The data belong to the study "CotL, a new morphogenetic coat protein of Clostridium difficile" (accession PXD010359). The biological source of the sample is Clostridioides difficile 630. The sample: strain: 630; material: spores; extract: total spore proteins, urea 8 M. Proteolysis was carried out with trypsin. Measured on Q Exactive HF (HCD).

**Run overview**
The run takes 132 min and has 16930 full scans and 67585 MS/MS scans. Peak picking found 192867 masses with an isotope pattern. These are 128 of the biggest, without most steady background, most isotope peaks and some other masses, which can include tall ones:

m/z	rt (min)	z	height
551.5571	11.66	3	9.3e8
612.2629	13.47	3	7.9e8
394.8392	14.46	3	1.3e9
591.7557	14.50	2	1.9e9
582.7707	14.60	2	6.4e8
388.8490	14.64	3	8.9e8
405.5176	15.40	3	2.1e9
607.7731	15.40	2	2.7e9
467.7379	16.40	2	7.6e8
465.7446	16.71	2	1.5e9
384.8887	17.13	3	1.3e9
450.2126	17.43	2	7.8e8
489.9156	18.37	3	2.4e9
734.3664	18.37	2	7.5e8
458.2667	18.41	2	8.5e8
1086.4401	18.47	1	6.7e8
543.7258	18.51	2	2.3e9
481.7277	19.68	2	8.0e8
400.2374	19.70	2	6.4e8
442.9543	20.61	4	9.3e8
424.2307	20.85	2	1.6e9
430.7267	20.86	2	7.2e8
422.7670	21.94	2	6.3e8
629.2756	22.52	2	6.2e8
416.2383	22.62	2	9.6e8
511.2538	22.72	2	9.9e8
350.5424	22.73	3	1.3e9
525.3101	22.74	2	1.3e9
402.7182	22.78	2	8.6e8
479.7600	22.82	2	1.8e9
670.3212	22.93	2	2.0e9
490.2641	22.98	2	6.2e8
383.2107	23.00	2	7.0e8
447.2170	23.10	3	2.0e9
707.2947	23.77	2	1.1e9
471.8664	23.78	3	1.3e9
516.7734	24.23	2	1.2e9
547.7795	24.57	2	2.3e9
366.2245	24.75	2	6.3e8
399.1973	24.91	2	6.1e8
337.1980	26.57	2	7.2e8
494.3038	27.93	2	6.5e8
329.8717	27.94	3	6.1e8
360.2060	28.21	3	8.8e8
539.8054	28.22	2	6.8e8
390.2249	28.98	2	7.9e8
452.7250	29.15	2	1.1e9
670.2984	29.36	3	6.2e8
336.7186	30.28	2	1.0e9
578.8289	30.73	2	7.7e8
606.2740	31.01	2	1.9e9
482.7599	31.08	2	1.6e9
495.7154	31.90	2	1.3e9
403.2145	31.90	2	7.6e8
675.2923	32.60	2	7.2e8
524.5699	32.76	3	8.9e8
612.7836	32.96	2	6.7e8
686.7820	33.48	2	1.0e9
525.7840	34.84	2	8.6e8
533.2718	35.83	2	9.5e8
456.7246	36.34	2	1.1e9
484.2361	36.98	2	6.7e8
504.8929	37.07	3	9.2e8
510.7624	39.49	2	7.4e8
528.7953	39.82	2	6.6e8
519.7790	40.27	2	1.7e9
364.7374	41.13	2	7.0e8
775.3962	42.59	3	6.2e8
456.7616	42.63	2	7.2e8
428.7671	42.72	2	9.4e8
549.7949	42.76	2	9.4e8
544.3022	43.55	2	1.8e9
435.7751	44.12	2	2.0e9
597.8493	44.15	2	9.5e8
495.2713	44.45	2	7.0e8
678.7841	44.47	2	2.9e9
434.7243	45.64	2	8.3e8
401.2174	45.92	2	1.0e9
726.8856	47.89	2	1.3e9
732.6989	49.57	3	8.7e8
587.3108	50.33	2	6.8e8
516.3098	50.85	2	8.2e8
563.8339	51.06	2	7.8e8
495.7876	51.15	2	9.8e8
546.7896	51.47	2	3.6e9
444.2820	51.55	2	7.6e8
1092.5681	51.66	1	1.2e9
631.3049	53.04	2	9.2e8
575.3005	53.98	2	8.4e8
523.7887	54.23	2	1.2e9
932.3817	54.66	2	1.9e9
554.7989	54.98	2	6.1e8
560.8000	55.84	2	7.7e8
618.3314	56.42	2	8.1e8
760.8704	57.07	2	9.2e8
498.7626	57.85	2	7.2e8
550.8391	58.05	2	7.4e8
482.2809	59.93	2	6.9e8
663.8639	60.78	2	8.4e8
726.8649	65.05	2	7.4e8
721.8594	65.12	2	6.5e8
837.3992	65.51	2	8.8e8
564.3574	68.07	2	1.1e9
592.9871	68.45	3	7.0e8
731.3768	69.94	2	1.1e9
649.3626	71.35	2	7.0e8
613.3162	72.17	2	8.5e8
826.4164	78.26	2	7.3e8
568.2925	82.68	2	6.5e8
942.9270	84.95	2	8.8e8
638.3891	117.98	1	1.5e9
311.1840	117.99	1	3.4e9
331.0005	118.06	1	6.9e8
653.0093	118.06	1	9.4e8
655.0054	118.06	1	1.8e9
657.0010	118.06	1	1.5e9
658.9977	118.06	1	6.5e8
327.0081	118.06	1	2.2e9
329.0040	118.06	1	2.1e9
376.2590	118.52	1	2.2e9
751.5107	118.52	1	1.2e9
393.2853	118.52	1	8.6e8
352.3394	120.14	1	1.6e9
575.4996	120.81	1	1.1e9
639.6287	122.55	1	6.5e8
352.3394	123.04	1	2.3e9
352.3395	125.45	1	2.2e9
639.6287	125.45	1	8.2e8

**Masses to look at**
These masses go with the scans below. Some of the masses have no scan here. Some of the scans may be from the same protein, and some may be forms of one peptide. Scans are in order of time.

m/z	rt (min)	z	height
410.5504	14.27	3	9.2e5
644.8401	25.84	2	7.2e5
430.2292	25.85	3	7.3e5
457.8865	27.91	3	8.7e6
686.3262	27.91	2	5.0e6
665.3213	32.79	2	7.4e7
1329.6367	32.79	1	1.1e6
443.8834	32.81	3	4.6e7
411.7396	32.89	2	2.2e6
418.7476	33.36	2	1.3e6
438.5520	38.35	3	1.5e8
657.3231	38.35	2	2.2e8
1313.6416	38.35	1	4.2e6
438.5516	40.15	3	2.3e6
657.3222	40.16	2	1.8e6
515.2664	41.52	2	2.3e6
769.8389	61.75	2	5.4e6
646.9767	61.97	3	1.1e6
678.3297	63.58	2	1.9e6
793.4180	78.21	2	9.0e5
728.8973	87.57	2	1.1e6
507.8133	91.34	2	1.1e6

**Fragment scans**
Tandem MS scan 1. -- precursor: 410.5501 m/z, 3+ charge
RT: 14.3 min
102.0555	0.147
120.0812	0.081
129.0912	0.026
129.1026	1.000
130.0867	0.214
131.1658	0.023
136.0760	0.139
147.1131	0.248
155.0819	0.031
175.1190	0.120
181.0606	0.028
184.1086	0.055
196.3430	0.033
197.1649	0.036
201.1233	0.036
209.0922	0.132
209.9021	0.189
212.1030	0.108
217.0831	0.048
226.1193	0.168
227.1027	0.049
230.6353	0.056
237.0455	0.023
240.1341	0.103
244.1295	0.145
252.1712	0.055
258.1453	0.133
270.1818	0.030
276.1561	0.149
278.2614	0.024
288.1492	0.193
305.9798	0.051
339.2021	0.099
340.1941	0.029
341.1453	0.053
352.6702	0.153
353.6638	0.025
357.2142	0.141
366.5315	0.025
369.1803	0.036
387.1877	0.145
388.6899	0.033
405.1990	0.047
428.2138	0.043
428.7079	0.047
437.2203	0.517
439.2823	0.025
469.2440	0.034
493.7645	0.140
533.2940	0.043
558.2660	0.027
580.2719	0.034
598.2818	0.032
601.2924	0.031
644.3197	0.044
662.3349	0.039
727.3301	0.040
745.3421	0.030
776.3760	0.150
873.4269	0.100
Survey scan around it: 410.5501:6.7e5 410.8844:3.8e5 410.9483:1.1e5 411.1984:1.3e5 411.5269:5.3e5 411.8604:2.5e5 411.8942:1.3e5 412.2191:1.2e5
Best candidate: DKLPNEKEEK
Confidence in the match: 99%
Other possibilities: n/a
Source protein: CRISPR-associated protein, CXXC-CXXC (CD630_29810, Q184H0)
Ion assignments: {"129.1026": "y1-H2O", "437.2203": "y7++", "147.1131": "y1", "130.0867": "y1-NH3", "226.1193": "b2-H2O", "776.3760": "y6", "276.1561": "y2", "102.0555": "imm. E", "244.1295": "b2", "387.1877": "y3-H2O", "357.2142": "b3", "493.7645": "y8++", "258.1453": "y2-H2O", "212.1030": "int(PN)", "873.4269": "y7", "339.2021": "b3-H2O", "184.1086": "int(PN-CO)", "341.1453": "int(PNE)", "227.1027": "b2-NH3", "405.1990": "y3", "428.7079": "y7-NH3++", "644.3197": "y5-H2O", "533.2940": "y4", "428.2138": "y7-H2O++", "727.3301": "int(PNEKEE)", "662.3349": "y5", "469.2440": "int(PNEK)", "388.6899": "y6++", "598.2818": "int(PNEKE)"}

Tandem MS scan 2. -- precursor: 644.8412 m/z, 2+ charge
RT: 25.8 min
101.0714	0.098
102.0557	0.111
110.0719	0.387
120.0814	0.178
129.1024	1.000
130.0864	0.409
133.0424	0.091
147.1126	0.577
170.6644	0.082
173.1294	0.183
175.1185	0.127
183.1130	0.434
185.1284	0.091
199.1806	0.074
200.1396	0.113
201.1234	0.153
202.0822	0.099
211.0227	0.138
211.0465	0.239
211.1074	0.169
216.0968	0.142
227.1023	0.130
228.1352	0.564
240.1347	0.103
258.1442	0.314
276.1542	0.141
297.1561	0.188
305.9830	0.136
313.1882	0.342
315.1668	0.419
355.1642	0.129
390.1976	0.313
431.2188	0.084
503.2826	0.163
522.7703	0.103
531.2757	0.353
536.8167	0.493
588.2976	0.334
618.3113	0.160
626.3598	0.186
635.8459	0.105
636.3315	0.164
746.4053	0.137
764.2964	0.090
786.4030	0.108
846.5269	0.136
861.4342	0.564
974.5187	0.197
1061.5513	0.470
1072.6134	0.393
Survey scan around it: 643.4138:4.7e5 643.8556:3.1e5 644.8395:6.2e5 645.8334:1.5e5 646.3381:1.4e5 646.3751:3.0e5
Best candidate: LNSIDKDINEK
Confidence in the match: 99%
Other possibilities: n/a
Source protein: CRISPR-associated protein, CXXC-CXXC (CD630_29810, Q184H0)
Ion assignments: {"129.1024": "y1-H2O", "147.1126": "y1", "861.4342": "y7", "228.1352": "b2", "1061.5513": "y9", "183.1130": "int(SI-H2O)", "315.1668": "b3", "130.0864": "y1-NH3", "531.2757": "y9++", "588.2976": "y10++", "258.1442": "y2-H2O", "390.1976": "y3", "974.5187": "y8", "297.1561": "b3-H2O", "173.1294": "int(SI-CO)", "211.1074": "b2-NH3", "636.3315": "p-NH3++", "503.2826": "y4", "618.3113": "y5", "201.1234": "int(SI)", "276.1542": "y2", "746.4053": "y6", "200.1396": "a2", "102.0557": "imm. E", "786.4030": "b7", "635.8459": "p-H2O++", "522.7703": "y9-NH3++", "202.0822": "int(NS)", "431.2188": "y7++"}

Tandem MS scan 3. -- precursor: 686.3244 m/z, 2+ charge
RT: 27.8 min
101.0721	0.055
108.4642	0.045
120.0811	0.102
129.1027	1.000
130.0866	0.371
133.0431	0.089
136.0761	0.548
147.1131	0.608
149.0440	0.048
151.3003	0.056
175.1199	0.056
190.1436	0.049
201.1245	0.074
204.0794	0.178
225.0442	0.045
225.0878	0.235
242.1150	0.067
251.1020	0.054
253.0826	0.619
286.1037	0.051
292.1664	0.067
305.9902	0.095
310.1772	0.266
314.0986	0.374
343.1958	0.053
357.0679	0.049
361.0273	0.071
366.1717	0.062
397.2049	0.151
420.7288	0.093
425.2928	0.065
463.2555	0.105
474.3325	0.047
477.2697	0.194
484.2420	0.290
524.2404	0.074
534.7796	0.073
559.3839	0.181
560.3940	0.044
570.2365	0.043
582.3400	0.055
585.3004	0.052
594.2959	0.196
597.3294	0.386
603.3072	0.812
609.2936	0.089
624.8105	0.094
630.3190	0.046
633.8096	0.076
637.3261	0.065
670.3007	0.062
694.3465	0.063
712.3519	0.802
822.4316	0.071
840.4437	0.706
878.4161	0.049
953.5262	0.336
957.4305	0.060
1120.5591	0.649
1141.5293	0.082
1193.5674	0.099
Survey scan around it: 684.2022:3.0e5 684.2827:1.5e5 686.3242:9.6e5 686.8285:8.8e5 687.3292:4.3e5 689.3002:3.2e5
Best candidate: (ac)-M(ox)NDIKDLSSYK
Confidence in the match: 99%
Other possibilities: n/a
Source protein: Alpha-subunit of electron transfer flavoprotein (etfA1, Q188I8)
Ion assignments: {"129.1027": "y1-H2O", "712.3519": "y6", "840.4437": "y7", "147.1131": "y1", "136.0761": "imm. Y", "597.3294": "y5", "130.0866": "y1-NH3", "953.5262": "y8", "484.2420": "y4", "310.1772": "y2", "477.2697": "y8++", "397.2049": "y3", "420.7288": "y7++", "201.1245": "int(LS)", "534.7796": "y9++", "822.4316": "y7-H2O", "292.1664": "y2-H2O", "694.3465": "y6-H2O", "957.4305": "b8-H2O", "251.1020": "int(SY)"}

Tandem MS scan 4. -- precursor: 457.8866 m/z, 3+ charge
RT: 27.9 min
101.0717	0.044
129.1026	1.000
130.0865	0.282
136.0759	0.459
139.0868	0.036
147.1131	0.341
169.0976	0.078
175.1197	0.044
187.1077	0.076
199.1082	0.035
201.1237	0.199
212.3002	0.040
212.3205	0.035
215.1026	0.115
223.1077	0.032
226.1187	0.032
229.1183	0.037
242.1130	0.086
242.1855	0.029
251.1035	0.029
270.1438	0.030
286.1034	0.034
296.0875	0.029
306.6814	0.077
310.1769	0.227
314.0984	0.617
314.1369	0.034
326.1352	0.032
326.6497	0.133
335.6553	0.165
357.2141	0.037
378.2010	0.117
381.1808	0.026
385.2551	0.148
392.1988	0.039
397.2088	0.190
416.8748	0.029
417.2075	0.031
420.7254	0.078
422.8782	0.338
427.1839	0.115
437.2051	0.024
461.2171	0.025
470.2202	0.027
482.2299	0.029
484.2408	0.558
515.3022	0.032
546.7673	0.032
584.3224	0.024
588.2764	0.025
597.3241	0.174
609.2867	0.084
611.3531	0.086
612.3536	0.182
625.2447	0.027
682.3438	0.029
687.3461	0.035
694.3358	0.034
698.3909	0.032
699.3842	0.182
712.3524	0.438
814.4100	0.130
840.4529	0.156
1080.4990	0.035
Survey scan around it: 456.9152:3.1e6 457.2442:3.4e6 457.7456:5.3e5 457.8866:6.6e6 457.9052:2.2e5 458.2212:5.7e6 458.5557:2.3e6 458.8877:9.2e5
Same neutral mass as scan 3, at another charge and at about the same time. The peaks in common include that scan's y1, y2, y3, y4, y5, y6, y7 and y7++.
Best candidate: (ac)-M(ox)NDIKDLSSYK
Confidence in the match: 99%
Other possibilities: n/a
Source protein: Alpha-subunit of electron transfer flavoprotein (etfA1, Q188I8)
Ion assignments: {"129.1026": "y1-H2O", "484.2408": "y4", "136.0759": "imm. Y", "712.3524": "y6", "147.1131": "y1", "130.0865": "y1-NH3", "310.1769": "y2", "397.2088": "y3", "597.3241": "y5", "840.4529": "y7", "420.7254": "y7++", "357.2141": "int(DIK)", "199.1082": "y3++", "694.3358": "y6-H2O"}

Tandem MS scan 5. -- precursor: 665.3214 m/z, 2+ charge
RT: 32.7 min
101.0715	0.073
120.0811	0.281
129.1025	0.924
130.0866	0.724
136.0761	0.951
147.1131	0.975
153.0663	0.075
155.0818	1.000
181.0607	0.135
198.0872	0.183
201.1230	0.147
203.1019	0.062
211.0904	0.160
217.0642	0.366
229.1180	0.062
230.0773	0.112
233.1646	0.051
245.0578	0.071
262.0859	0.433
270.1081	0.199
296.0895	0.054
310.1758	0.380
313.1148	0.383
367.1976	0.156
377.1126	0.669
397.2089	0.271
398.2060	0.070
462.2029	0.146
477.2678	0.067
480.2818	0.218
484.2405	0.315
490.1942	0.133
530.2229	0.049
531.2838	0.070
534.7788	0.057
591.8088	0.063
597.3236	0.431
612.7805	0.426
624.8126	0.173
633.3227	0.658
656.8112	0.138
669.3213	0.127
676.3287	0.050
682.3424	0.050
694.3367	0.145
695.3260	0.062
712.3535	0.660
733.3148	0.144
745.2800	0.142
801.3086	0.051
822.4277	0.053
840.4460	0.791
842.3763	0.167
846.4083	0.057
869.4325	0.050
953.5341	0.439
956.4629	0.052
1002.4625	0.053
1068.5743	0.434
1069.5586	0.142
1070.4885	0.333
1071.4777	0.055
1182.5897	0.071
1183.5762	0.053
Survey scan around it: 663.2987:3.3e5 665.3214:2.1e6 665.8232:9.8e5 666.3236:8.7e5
Compared with scan 3, the neutral mass is about 42.01 Da lighter. Shared peaks include that scan's y3, y4, y5, y6, y7, y8, y8++ and y9++.
Best candidate: M(ox)NDIKDLSSYK
Confidence in the match: 99%
Other possibilities: n/a
Source protein: Alpha-subunit of electron transfer flavoprotein (etfA1, Q188I8)
Ion assignments: {"147.1131": "y1", "136.0761": "imm. Y", "129.1025": "y1-H2O", "840.4460": "y7", "130.0866": "y1-NH3", "377.1126": "b3", "712.3535": "y6", "633.3227": "p-CH4SO++", "953.5341": "y8", "1068.5743": "y9", "262.0859": "b2", "597.3236": "y5", "313.1148": "b3-CH4SO", "310.1758": "y2", "484.2405": "y4", "397.2089": "y3", "198.0872": "b2-CH4SO", "201.1230": "int(LS)", "462.2029": "a4", "694.3367": "y6-H2O", "733.3148": "b6", "656.8112": "p-NH3++", "490.1942": "b4", "669.3213": "b6-CH4SO", "230.0773": "int(ND)", "245.0578": "b2-NH3", "1182.5897": "y10", "477.2678": "y8++", "591.8088": "y10++", "229.1180": "int(DI)", "695.3260": "y6-NH3", "846.4083": "b7", "534.7788": "y9++", "1002.4625": "b9-H2O", "822.4277": "y7-H2O", "956.4629": "b9-CH4SO", "869.4325": "b8-CH4SO"}

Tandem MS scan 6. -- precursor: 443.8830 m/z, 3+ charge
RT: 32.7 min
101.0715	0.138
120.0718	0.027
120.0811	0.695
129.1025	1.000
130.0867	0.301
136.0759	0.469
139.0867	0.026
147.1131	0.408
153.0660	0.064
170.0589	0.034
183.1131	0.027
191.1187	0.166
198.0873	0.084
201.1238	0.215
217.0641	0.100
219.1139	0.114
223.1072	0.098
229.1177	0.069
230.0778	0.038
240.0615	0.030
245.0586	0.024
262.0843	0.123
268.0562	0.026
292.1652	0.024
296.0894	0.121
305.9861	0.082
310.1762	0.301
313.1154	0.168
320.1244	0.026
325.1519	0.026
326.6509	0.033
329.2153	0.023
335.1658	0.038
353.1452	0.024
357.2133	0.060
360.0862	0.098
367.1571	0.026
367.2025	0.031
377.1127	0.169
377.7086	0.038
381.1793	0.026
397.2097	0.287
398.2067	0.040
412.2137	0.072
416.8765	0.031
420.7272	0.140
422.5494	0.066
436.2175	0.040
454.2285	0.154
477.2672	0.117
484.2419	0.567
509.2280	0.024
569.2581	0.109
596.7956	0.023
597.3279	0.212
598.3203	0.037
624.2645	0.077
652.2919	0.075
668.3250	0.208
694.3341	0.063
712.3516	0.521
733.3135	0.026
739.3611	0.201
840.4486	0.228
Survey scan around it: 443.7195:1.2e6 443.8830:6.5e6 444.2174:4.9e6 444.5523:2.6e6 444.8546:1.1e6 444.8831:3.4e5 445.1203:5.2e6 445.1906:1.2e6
The same neutral mass as scan 5, at another charge and at about the same time. The peaks in common include that scan's y1, y2, y3, y4, y5, y6, y7 and y8++.
Best candidate: M(ox)NDIKDLSSYK
Confidence in the match: 99%
Other possibilities: n/a
Source protein: Alpha-subunit of electron transfer flavoprotein (etfA1, Q188I8)
Ion assignments: {"129.1025": "y1-H2O", "484.2419": "y4", "712.3516": "y6", "136.0759": "imm. Y", "147.1131": "y1", "310.1762": "y2", "130.0867": "y1-NH3", "397.2097": "y3", "840.4486": "y7", "201.1238": "int(LS)", "597.3279": "y5", "377.1127": "b3", "313.1154": "b3-CH4SO", "420.7272": "y7++", "262.0843": "b2", "477.2672": "y8++", "360.0862": "b3-NH3", "198.0873": "b2-CH4SO", "412.2137": "y7-NH3++", "229.1177": "int(DI)", "422.5494": "p-CH4SO+++", "694.3341": "y6-H2O", "357.2133": "int(DIK)", "230.0778": "int(ND)", "183.1131": "int(LS-H2O)", "367.1571": "b6++", "733.3135": "b6", "292.1652": "y2-H2O", "245.0586": "b2-NH3"}

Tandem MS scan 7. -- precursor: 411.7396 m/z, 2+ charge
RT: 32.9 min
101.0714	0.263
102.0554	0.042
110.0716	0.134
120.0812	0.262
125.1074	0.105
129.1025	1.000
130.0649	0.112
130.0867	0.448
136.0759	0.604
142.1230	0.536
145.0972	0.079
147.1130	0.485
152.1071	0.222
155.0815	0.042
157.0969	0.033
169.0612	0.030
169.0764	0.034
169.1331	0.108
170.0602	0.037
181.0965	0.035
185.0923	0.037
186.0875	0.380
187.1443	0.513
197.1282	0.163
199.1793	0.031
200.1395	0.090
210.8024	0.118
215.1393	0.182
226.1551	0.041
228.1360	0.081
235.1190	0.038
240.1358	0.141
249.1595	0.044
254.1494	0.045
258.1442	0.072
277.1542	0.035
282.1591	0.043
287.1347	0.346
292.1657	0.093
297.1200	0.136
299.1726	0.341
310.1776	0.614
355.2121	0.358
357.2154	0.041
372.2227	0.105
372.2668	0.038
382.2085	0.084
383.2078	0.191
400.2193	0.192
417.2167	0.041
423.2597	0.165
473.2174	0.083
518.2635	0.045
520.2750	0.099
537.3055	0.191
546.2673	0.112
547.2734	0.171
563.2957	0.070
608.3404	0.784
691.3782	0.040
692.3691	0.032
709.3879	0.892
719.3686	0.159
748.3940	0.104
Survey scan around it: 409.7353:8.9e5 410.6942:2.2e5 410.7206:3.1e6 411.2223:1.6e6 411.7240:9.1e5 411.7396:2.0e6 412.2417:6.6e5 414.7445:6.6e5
Best candidate: LTANLYK
Confidence in the match: 99%
Other possibilities: n/a
Source protein: CRISPR-associated protein, CXXC-CXXC (CD630_29810, Q184H0)
Ion assignments: {"129.1025": "y1-H2O", "709.3879": "y6", "608.3404": "y5", "310.1776": "y2", "136.0759": "imm. Y", "187.1443": "a2", "147.1130": "y1", "130.0867": "y1-NH3", "186.0875": "int(AN)", "287.1347": "int(TAN)", "299.1726": "int(ANL)", "400.2193": "b4", "537.3055": "y4", "215.1393": "b2", "423.2597": "y3", "197.1282": "b2-H2O", "372.2227": "a4", "520.2750": "y4-NH3", "292.1657": "y2-H2O", "200.1395": "int(NL-CO)", "382.2085": "b4-H2O", "228.1360": "int(NL)", "249.1595": "int(LY-CO)", "691.3782": "y6-H2O", "277.1542": "int(LY)"}

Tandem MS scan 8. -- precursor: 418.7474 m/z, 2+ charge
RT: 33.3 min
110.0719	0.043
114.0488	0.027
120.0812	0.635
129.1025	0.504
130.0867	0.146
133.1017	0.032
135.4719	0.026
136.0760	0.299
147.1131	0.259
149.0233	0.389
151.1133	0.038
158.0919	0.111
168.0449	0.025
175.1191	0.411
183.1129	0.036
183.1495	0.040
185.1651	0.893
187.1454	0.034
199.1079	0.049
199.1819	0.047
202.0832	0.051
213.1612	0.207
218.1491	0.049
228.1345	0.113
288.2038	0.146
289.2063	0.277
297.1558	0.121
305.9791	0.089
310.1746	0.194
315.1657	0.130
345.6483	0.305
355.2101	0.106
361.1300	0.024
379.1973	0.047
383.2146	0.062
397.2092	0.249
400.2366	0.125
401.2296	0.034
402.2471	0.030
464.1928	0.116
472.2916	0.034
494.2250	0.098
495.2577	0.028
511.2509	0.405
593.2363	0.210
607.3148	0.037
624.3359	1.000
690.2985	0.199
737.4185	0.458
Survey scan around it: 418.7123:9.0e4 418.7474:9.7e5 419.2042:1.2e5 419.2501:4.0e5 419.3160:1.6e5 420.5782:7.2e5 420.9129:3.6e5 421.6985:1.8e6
Best candidate: VLINSYK
Confidence in the match: 99%
Other possibilities: n/a
Source protein: CRISPR-associated protein, CXXC-CXXC (CD630_29810, Q184H0)
Ion assignments: {"624.3359": "y5", "185.1651": "a2", "129.1025": "y1-H2O", "737.4185": "y6", "511.2509": "y4", "136.0760": "imm. Y", "147.1131": "y1", "397.2092": "y3", "213.1612": "b2", "310.1746": "y2", "130.0867": "y1-NH3", "315.1657": "int(INS)", "297.1558": "int(INS-H2O)", "228.1345": "int(IN)", "494.2250": "y4-NH3", "202.0832": "int(NS)", "379.1973": "y3-H2O", "607.3148": "y5-NH3"}

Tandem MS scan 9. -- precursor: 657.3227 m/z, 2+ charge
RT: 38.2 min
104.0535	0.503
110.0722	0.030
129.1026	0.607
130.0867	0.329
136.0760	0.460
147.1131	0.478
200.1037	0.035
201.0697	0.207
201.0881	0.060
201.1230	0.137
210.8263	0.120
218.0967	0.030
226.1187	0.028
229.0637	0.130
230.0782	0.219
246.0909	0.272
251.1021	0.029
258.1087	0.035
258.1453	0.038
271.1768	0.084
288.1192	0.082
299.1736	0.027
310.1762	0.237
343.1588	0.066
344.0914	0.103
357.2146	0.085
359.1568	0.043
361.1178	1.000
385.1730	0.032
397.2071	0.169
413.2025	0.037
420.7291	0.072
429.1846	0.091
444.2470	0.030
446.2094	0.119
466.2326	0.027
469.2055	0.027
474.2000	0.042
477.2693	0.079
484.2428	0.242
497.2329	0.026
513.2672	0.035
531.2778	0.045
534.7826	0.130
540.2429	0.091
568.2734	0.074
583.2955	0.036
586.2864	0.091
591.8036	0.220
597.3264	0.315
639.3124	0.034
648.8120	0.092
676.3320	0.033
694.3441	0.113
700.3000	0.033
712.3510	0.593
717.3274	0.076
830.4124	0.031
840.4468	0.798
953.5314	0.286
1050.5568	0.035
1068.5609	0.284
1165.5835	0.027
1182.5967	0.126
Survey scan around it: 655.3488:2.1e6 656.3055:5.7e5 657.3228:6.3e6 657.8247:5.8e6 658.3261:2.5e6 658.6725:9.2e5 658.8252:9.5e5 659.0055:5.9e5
Compared with scan 6, the neutral mass is about 16.00 Da lighter. Shared peaks include that scan's y2, y3, y4, y5, y6, y7, y7++ and y8++. Shifted by that mass: that scan's b2 to 246.0909, b3 to 361.1178, b6 to 717.3274.
Best candidate: MNDIKDLSSYK
Confidence in the match: 99%
Other possibilities: n/a
Source protein: Alpha-subunit of electron transfer flavoprotein (etfA1, Q188I8)
Ion assignments: {"361.1178": "b3", "840.4468": "y7", "129.1026": "y1-H2O", "712.3510": "y6", "104.0535": "imm. M", "147.1131": "y1", "136.0760": "imm. Y", "130.0867": "y1-NH3", "597.3264": "y5", "953.5314": "y8", "1068.5609": "y9", "246.0909": "b2", "484.2428": "y4", "310.1762": "y2", "591.8036": "y10++", "230.0782": "int(ND)", "397.2071": "y3", "201.1230": "int(LS)", "534.7826": "y9++", "229.0637": "b2-NH3", "1182.5967": "y10", "446.2094": "a4", "694.3441": "y6-H2O", "344.0914": "b3-NH3", "648.8120": "p-NH3++", "357.2146": "int(DIK)", "477.2693": "y8++", "717.3274": "b6", "420.7291": "y7++", "343.1588": "int(NDI)", "474.2000": "b4", "583.2955": "y10-NH3++", "1050.5568": "y9-H2O", "700.3000": "b6-NH3", "830.4124": "b7", "218.0967": "a2", "444.2470": "int(KDLS)", "251.1021": "int(SY)", "466.2326": "y4-H2O", "1165.5835": "y10-NH3"}

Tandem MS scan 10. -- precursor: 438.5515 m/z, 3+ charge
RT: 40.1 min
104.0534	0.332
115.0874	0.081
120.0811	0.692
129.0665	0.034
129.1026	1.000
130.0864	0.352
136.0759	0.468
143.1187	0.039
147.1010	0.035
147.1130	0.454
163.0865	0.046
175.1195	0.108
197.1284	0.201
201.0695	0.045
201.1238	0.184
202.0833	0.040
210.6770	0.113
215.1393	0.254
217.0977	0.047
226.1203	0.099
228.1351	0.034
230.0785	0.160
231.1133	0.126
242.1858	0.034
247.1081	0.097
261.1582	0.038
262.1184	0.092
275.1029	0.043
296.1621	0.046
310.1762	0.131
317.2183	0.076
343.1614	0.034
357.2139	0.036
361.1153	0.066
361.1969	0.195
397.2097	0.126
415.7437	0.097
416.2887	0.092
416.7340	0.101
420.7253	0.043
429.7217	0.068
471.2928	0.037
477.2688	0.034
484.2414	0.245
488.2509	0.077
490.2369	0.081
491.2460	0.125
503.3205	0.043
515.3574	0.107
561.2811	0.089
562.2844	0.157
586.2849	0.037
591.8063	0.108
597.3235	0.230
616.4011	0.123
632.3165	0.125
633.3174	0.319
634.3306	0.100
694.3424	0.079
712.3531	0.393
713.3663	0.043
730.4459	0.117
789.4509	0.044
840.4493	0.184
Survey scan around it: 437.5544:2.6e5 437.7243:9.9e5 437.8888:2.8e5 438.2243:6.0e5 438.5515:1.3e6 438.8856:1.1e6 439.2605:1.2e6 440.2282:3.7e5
The same neutral mass as scan 9, in a different charge state, but 2 min later. Shared peaks include scan 9's y3, y4, y5, y6, y7, y7++, y8++ and y10++.
Best candidate: MNDIKDLSSYK
Confidence in the match: 99%
Other possibilities: n/a
Source protein: Alpha-subunit of electron transfer flavoprotein (etfA1, Q188I8)
Ion assignments: {"129.1026": "y1-H2O", "136.0759": "imm. Y", "147.1130": "y1", "712.3531": "y6", "130.0864": "y1-NH3", "104.0534": "imm. M", "484.2414": "y4", "597.3235": "y5", "840.4493": "y7", "310.1762": "y2", "397.2097": "y3", "591.8063": "y10++", "694.3424": "y6-H2O", "361.1153": "b3", "420.7253": "y7++", "357.2139": "int(DIK)", "477.2688": "y8++", "343.1614": "int(NDI)"}

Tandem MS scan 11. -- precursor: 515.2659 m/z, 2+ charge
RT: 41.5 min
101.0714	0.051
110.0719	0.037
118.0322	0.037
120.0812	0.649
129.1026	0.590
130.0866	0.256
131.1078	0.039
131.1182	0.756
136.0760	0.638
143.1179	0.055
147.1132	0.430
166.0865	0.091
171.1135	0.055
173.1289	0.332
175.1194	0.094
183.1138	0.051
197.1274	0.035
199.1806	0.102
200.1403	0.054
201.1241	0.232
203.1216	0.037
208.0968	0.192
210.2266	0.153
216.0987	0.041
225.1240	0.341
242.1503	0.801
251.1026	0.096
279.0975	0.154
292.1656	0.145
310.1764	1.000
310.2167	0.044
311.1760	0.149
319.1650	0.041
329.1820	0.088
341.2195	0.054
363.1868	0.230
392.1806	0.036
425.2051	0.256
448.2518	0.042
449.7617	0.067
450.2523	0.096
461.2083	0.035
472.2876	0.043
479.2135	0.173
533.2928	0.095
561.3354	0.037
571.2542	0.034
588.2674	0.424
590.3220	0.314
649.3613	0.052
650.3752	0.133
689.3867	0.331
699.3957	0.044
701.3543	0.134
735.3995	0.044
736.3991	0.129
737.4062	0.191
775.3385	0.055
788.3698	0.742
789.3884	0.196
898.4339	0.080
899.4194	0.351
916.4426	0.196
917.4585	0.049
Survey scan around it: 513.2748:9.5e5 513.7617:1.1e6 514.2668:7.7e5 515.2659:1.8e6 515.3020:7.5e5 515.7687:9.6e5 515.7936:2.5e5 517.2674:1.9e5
Best candidate: IQSIYDYK
Confidence in the match: 99%
Other possibilities: n/a
Source protein: CRISPR-associated protein, CXXC-CXXC (CD630_29810, Q184H0)
Ion assignments: {"310.1764": "y2", "242.1503": "b2", "136.0760": "imm. Y", "129.1026": "y1-H2O", "147.1132": "y1", "588.2674": "y4", "899.4194": "y7-NH3", "225.1240": "b2-NH3", "173.1289": "int(SI-CO)", "130.0866": "y1-NH3", "425.2051": "y3", "201.1241": "int(SI)", "916.4426": "y7", "479.2135": "int(SIYD)", "279.0975": "int(YD)", "292.1656": "y2-H2O", "701.3543": "y5", "251.1026": "int(YD-CO)", "329.1820": "b3", "898.4339": "y7-H2O", "101.0714": "imm. Q", "183.1138": "int(SI-H2O)", "216.0987": "int(QS)", "392.1806": "int(IYD)"}

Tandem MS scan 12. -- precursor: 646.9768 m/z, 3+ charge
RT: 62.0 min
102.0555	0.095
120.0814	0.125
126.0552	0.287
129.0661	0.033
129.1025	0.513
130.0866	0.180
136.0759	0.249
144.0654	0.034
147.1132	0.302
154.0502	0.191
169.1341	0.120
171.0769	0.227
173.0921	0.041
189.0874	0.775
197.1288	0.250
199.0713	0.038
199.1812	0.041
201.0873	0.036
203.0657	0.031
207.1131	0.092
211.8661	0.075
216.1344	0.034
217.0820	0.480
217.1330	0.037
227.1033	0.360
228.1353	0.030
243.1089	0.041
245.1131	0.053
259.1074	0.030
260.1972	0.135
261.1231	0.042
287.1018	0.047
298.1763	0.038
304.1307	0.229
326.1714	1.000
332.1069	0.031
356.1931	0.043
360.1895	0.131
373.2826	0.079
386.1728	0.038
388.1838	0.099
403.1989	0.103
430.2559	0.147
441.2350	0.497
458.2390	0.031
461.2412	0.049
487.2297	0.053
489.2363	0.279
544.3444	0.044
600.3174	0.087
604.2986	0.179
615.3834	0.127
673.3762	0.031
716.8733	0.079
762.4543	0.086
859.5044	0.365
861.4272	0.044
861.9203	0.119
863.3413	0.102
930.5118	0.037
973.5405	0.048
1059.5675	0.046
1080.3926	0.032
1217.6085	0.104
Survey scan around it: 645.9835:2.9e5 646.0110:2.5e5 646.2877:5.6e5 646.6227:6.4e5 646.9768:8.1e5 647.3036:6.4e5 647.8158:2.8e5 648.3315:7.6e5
Best candidate: SESSDSKDENPFNQLIK with an M+1 precursor
Confidence in the match: 99%
Other possibilities: n/a
Source protein: CRISPR-associated protein, CXXC-CXXC (CD630_29810, Q184H0)
Ion assignments: {"189.0874": "a2", "129.1025": "y1-H2O", "217.0820": "b2", "859.5044": "y7", "147.1132": "y1", "130.0866": "y1-NH3", "430.2559": "y7++", "260.1972": "y2", "615.3834": "y5", "120.0814": "imm. F", "1217.6085": "y10", "102.0555": "imm. E", "600.3174": "int(PFNQL)", "762.4543": "y6", "373.2826": "y3", "716.8733": "y12++", "487.2297": "int(PFNQ)", "973.5405": "y8", "861.4272": "y15++", "356.1931": "int(NQL)", "199.0713": "b2-H2O"}

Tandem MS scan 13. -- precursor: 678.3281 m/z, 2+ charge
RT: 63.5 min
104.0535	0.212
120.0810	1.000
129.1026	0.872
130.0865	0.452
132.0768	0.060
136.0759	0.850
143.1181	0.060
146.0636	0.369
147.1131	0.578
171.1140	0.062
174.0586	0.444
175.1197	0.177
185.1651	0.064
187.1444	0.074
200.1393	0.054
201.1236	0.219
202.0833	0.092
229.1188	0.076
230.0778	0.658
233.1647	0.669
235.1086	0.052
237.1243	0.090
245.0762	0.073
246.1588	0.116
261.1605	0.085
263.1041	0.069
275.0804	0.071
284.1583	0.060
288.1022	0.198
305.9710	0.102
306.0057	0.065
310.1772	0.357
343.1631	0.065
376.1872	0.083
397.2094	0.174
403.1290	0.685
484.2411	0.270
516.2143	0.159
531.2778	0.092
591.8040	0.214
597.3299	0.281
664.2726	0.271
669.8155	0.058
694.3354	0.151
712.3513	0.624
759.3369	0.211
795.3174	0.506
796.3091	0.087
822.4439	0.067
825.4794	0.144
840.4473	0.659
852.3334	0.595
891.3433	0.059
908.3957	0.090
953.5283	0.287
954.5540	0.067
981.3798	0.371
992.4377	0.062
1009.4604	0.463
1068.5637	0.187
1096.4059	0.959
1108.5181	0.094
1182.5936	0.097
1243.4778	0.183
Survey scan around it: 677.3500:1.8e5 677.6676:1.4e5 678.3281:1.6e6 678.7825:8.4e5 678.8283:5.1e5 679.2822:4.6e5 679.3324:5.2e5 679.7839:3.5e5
Against scan 3, the neutral mass is about 15.99 Da lighter. The peaks in common include that scan's y1, y2, y3, y4, y5, y6, y7 and y8.
Best candidate: (ac)-MNDIKDLSSYK
Confidence in the match: 99%
Other possibilities: n/a
Source protein: Alpha-subunit of electron transfer flavoprotein (etfA1, Q188I8)
Ion assignments: {"129.1026": "y1-H2O", "136.0759": "imm. Y", "403.1290": "b3", "840.4473": "y7", "230.0778": "int(ND)", "712.3513": "y6", "147.1131": "y1", "130.0865": "y1-NH3", "174.0586": "b1", "146.0636": "a1", "310.1772": "y2", "953.5283": "y8", "597.3299": "y5", "484.2411": "y4", "201.1236": "int(LS)", "591.8040": "y10++", "104.0535": "imm. M", "759.3369": "b6", "288.1022": "b2", "1068.5637": "y9", "397.2094": "y3", "516.2143": "b4", "694.3354": "y6-H2O", "1182.5936": "y10", "202.0833": "int(ND-CO)", "229.1188": "int(DI)", "822.4439": "y7-H2O", "343.1631": "int(NDI)", "669.8155": "p-NH3++"}
Apparently also in the isolation window: LFDEGMEC(cam)EAR/2 at m/z 678.78, with y1 175.1197, y2 246.1588, b2 261.1605, b3 376.1872, y5 664.2726, y6 795.3174, y7 852.3334, y8 981.3798, y9 1096.4059, y10 1243.4778

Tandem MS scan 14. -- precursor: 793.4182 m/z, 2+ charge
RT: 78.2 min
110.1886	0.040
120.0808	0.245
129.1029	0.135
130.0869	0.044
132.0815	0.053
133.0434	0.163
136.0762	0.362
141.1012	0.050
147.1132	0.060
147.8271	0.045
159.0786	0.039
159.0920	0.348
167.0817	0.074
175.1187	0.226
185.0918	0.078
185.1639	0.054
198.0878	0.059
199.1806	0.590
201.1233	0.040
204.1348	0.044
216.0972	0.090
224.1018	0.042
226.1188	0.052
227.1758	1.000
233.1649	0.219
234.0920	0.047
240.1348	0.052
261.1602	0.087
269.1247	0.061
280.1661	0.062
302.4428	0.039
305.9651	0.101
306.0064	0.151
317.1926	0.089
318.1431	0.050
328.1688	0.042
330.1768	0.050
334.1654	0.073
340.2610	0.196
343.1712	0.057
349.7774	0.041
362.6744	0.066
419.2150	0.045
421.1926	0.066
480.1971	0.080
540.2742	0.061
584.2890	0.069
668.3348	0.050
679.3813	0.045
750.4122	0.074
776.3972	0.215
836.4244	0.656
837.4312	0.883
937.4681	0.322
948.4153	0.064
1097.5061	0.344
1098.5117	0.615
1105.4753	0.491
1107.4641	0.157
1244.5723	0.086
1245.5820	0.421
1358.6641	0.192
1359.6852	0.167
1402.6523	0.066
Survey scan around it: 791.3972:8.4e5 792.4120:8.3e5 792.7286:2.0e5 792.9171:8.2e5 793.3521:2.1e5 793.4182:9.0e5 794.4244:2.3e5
Best candidate: LILFC(cam)TPAGATYTR with an M+2 precursor
Confidence in the match: 99%
Other possibilities: n/a
Source protein: CRISPR-associated protein, CXXC-CXXC (CD630_29810, Q184H0)
Ion assignments: {"227.1758": "b2", "837.4312": "y8 isotope", "836.4244": "y8", "1098.5117": "y10 isotope", "199.1806": "a2", "1245.5820": "y11 isotope", "136.0762": "imm. Y", "1097.5061": "y10", "937.4681": "y9", "120.0808": "imm. F", "175.1187": "y1", "340.2610": "b3", "133.0434": "imm. C(cam)", "1244.5723": "y11", "421.1926": "int(LFC(cam))", "540.2742": "y4", "226.1188": "int(PAG)", "668.3348": "y6"}

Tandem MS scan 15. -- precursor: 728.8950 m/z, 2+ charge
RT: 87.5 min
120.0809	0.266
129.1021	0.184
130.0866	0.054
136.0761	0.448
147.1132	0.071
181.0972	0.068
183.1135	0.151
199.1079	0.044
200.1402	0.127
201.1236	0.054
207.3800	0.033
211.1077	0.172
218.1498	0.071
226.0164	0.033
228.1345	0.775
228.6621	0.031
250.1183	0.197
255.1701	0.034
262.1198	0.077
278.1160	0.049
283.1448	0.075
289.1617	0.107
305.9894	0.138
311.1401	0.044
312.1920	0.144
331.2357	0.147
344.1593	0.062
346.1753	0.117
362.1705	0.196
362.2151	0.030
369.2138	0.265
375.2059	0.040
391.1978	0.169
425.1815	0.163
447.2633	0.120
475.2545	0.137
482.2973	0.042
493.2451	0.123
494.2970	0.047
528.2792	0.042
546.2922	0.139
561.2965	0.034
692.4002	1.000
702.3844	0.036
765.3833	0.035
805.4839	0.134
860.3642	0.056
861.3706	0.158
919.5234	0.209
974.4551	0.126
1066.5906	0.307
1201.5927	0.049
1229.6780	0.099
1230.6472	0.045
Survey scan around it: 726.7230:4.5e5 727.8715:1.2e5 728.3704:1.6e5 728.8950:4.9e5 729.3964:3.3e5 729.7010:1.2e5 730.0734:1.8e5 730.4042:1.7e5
Best candidate: INYFNIPTYLAK
Confidence in the match: 99%
Other possibilities: n/a
Source protein: CRISPR-associated protein, CXXC-CXXC (CD630_29810, Q184H0)
Ion assignments: {"692.4002": "y6", "228.1345": "b2", "136.0761": "imm. Y", "1066.5906": "y9", "120.0809": "imm. F", "919.5234": "y8", "250.1183": "int(NY-CO)", "362.1705": "int(PTY)", "129.1021": "y1-H2O", "211.1077": "b2-NH3", "391.1978": "b3", "425.1815": "int(NYF)", "331.2357": "y3", "312.1920": "int(IPT)", "546.2922": "int(PTYLA)", "475.2545": "int(IPTY)", "805.4839": "y7", "200.1402": "a2", "262.1198": "int(FN)", "283.1448": "int(YF-CO)", "147.1132": "y1", "218.1498": "y2", "181.0972": "int(PT-H2O)", "344.1593": "int(PTY-H2O)", "201.1236": "y2-NH3", "130.0866": "y1-NH3", "278.1160": "int(NY)", "494.2970": "y4", "311.1401": "int(YF)", "199.1079": "int(PT)", "375.2059": "int(FNI)", "765.3833": "b6"}

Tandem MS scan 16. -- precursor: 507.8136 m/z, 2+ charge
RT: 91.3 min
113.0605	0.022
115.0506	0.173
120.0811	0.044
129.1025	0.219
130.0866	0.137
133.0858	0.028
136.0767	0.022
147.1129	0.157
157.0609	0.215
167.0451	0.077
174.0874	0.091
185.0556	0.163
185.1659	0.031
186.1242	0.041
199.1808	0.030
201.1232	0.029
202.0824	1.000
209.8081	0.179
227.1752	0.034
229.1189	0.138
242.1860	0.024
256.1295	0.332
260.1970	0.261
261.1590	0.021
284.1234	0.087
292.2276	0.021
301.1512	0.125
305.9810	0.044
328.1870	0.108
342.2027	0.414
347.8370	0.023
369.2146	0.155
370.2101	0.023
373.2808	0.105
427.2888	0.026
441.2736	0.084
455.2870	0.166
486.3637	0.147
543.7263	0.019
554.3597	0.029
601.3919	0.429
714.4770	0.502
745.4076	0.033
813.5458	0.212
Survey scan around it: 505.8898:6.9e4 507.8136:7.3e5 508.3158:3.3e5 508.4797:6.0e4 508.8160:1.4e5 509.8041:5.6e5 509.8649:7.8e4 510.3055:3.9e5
Best candidate: SNVLDLLLK
Confidence in the match: 50%
Other possibilities: SNVLDLILK, probability 50%
I/L variants: identical fragment masses.
Source protein: CRISPR-associated protein, CXXC-CXXC (CD630_29810, Q184H0)
Ion assignments (first sequence): {"202.0824": "b2", "714.4770": "y6", "601.3919": "y5", "342.2027": "int(LDL)", "260.1970": "y2", "129.1025": "y1-H2O", "813.5458": "y7", "455.2870": "int(LDLL)", "185.0556": "b2-NH3", "147.1129": "y1", "486.3637": "y4", "229.1189": "int(LD)", "130.0866": "y1-NH3", "301.1512": "b3", "328.1870": "int(VLD)", "373.2808": "y3", "174.0874": "a2", "284.1234": "b3-NH3", "441.2736": "int(VLDL)", "227.1752": "int(LL)", "199.1808": "int(LL-CO)", "201.1232": "int(LD-CO)", "242.1860": "y2-H2O"}

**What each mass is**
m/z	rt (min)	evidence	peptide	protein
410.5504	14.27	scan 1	DKLPNEKEEK	CRISPR-associated protein, CXXC-CXXC (Q184H0)
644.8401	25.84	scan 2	LNSIDKDINEK	CRISPR-associated protein, CXXC-CXXC (Q184H0)
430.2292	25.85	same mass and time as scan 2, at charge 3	LNSIDKDINEK	CRISPR-associated protein, CXXC-CXXC (Q184H0)
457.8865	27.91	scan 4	(ac)-M(ox)NDIKDLSSYK	etfA1
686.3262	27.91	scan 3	(ac)-M(ox)NDIKDLSSYK	etfA1
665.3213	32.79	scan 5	M(ox)NDIKDLSSYK	etfA1
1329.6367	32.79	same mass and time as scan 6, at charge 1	M(ox)NDIKDLSSYK	etfA1
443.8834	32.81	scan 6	M(ox)NDIKDLSSYK	etfA1
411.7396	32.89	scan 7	LTANLYK	CRISPR-associated protein, CXXC-CXXC (Q184H0)
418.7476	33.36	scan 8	VLINSYK	CRISPR-associated protein, CXXC-CXXC (Q184H0)
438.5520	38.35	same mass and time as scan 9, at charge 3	MNDIKDLSSYK	etfA1
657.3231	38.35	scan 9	MNDIKDLSSYK	etfA1
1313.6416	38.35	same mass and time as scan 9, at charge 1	MNDIKDLSSYK	etfA1
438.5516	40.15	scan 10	MNDIKDLSSYK	etfA1
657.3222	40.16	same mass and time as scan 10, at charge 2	MNDIKDLSSYK	etfA1
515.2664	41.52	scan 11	IQSIYDYK	CRISPR-associated protein, CXXC-CXXC (Q184H0)
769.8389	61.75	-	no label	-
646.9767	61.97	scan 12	SESSDSKDENPFNQLIK with an M+1 precursor	CRISPR-associated protein, CXXC-CXXC (Q184H0)
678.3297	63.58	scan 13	(ac)-MNDIKDLSSYK	etfA1
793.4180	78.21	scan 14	LILFC(cam)TPAGATYTR with an M+2 precursor	CRISPR-associated protein, CXXC-CXXC (Q184H0)
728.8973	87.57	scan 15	INYFNIPTYLAK	CRISPR-associated protein, CXXC-CXXC (Q184H0)
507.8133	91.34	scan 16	SNVLDLLLK (I or L uncertain)	CRISPR-associated protein, CXXC-CXXC (Q184H0)

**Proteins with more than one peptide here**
- Scans 1, 2, 7, 8, 11, 12, 14, 15 and 16: 9 peptides of CRISPR-associated protein, CXXC-CXXC (CD630_29810, Q184H0). These scans cover residues 153-159, 223-233, 321-334, 370-386, 419-430, 441-448, 451-459, 500-506 and 616-625 of its 625 residues.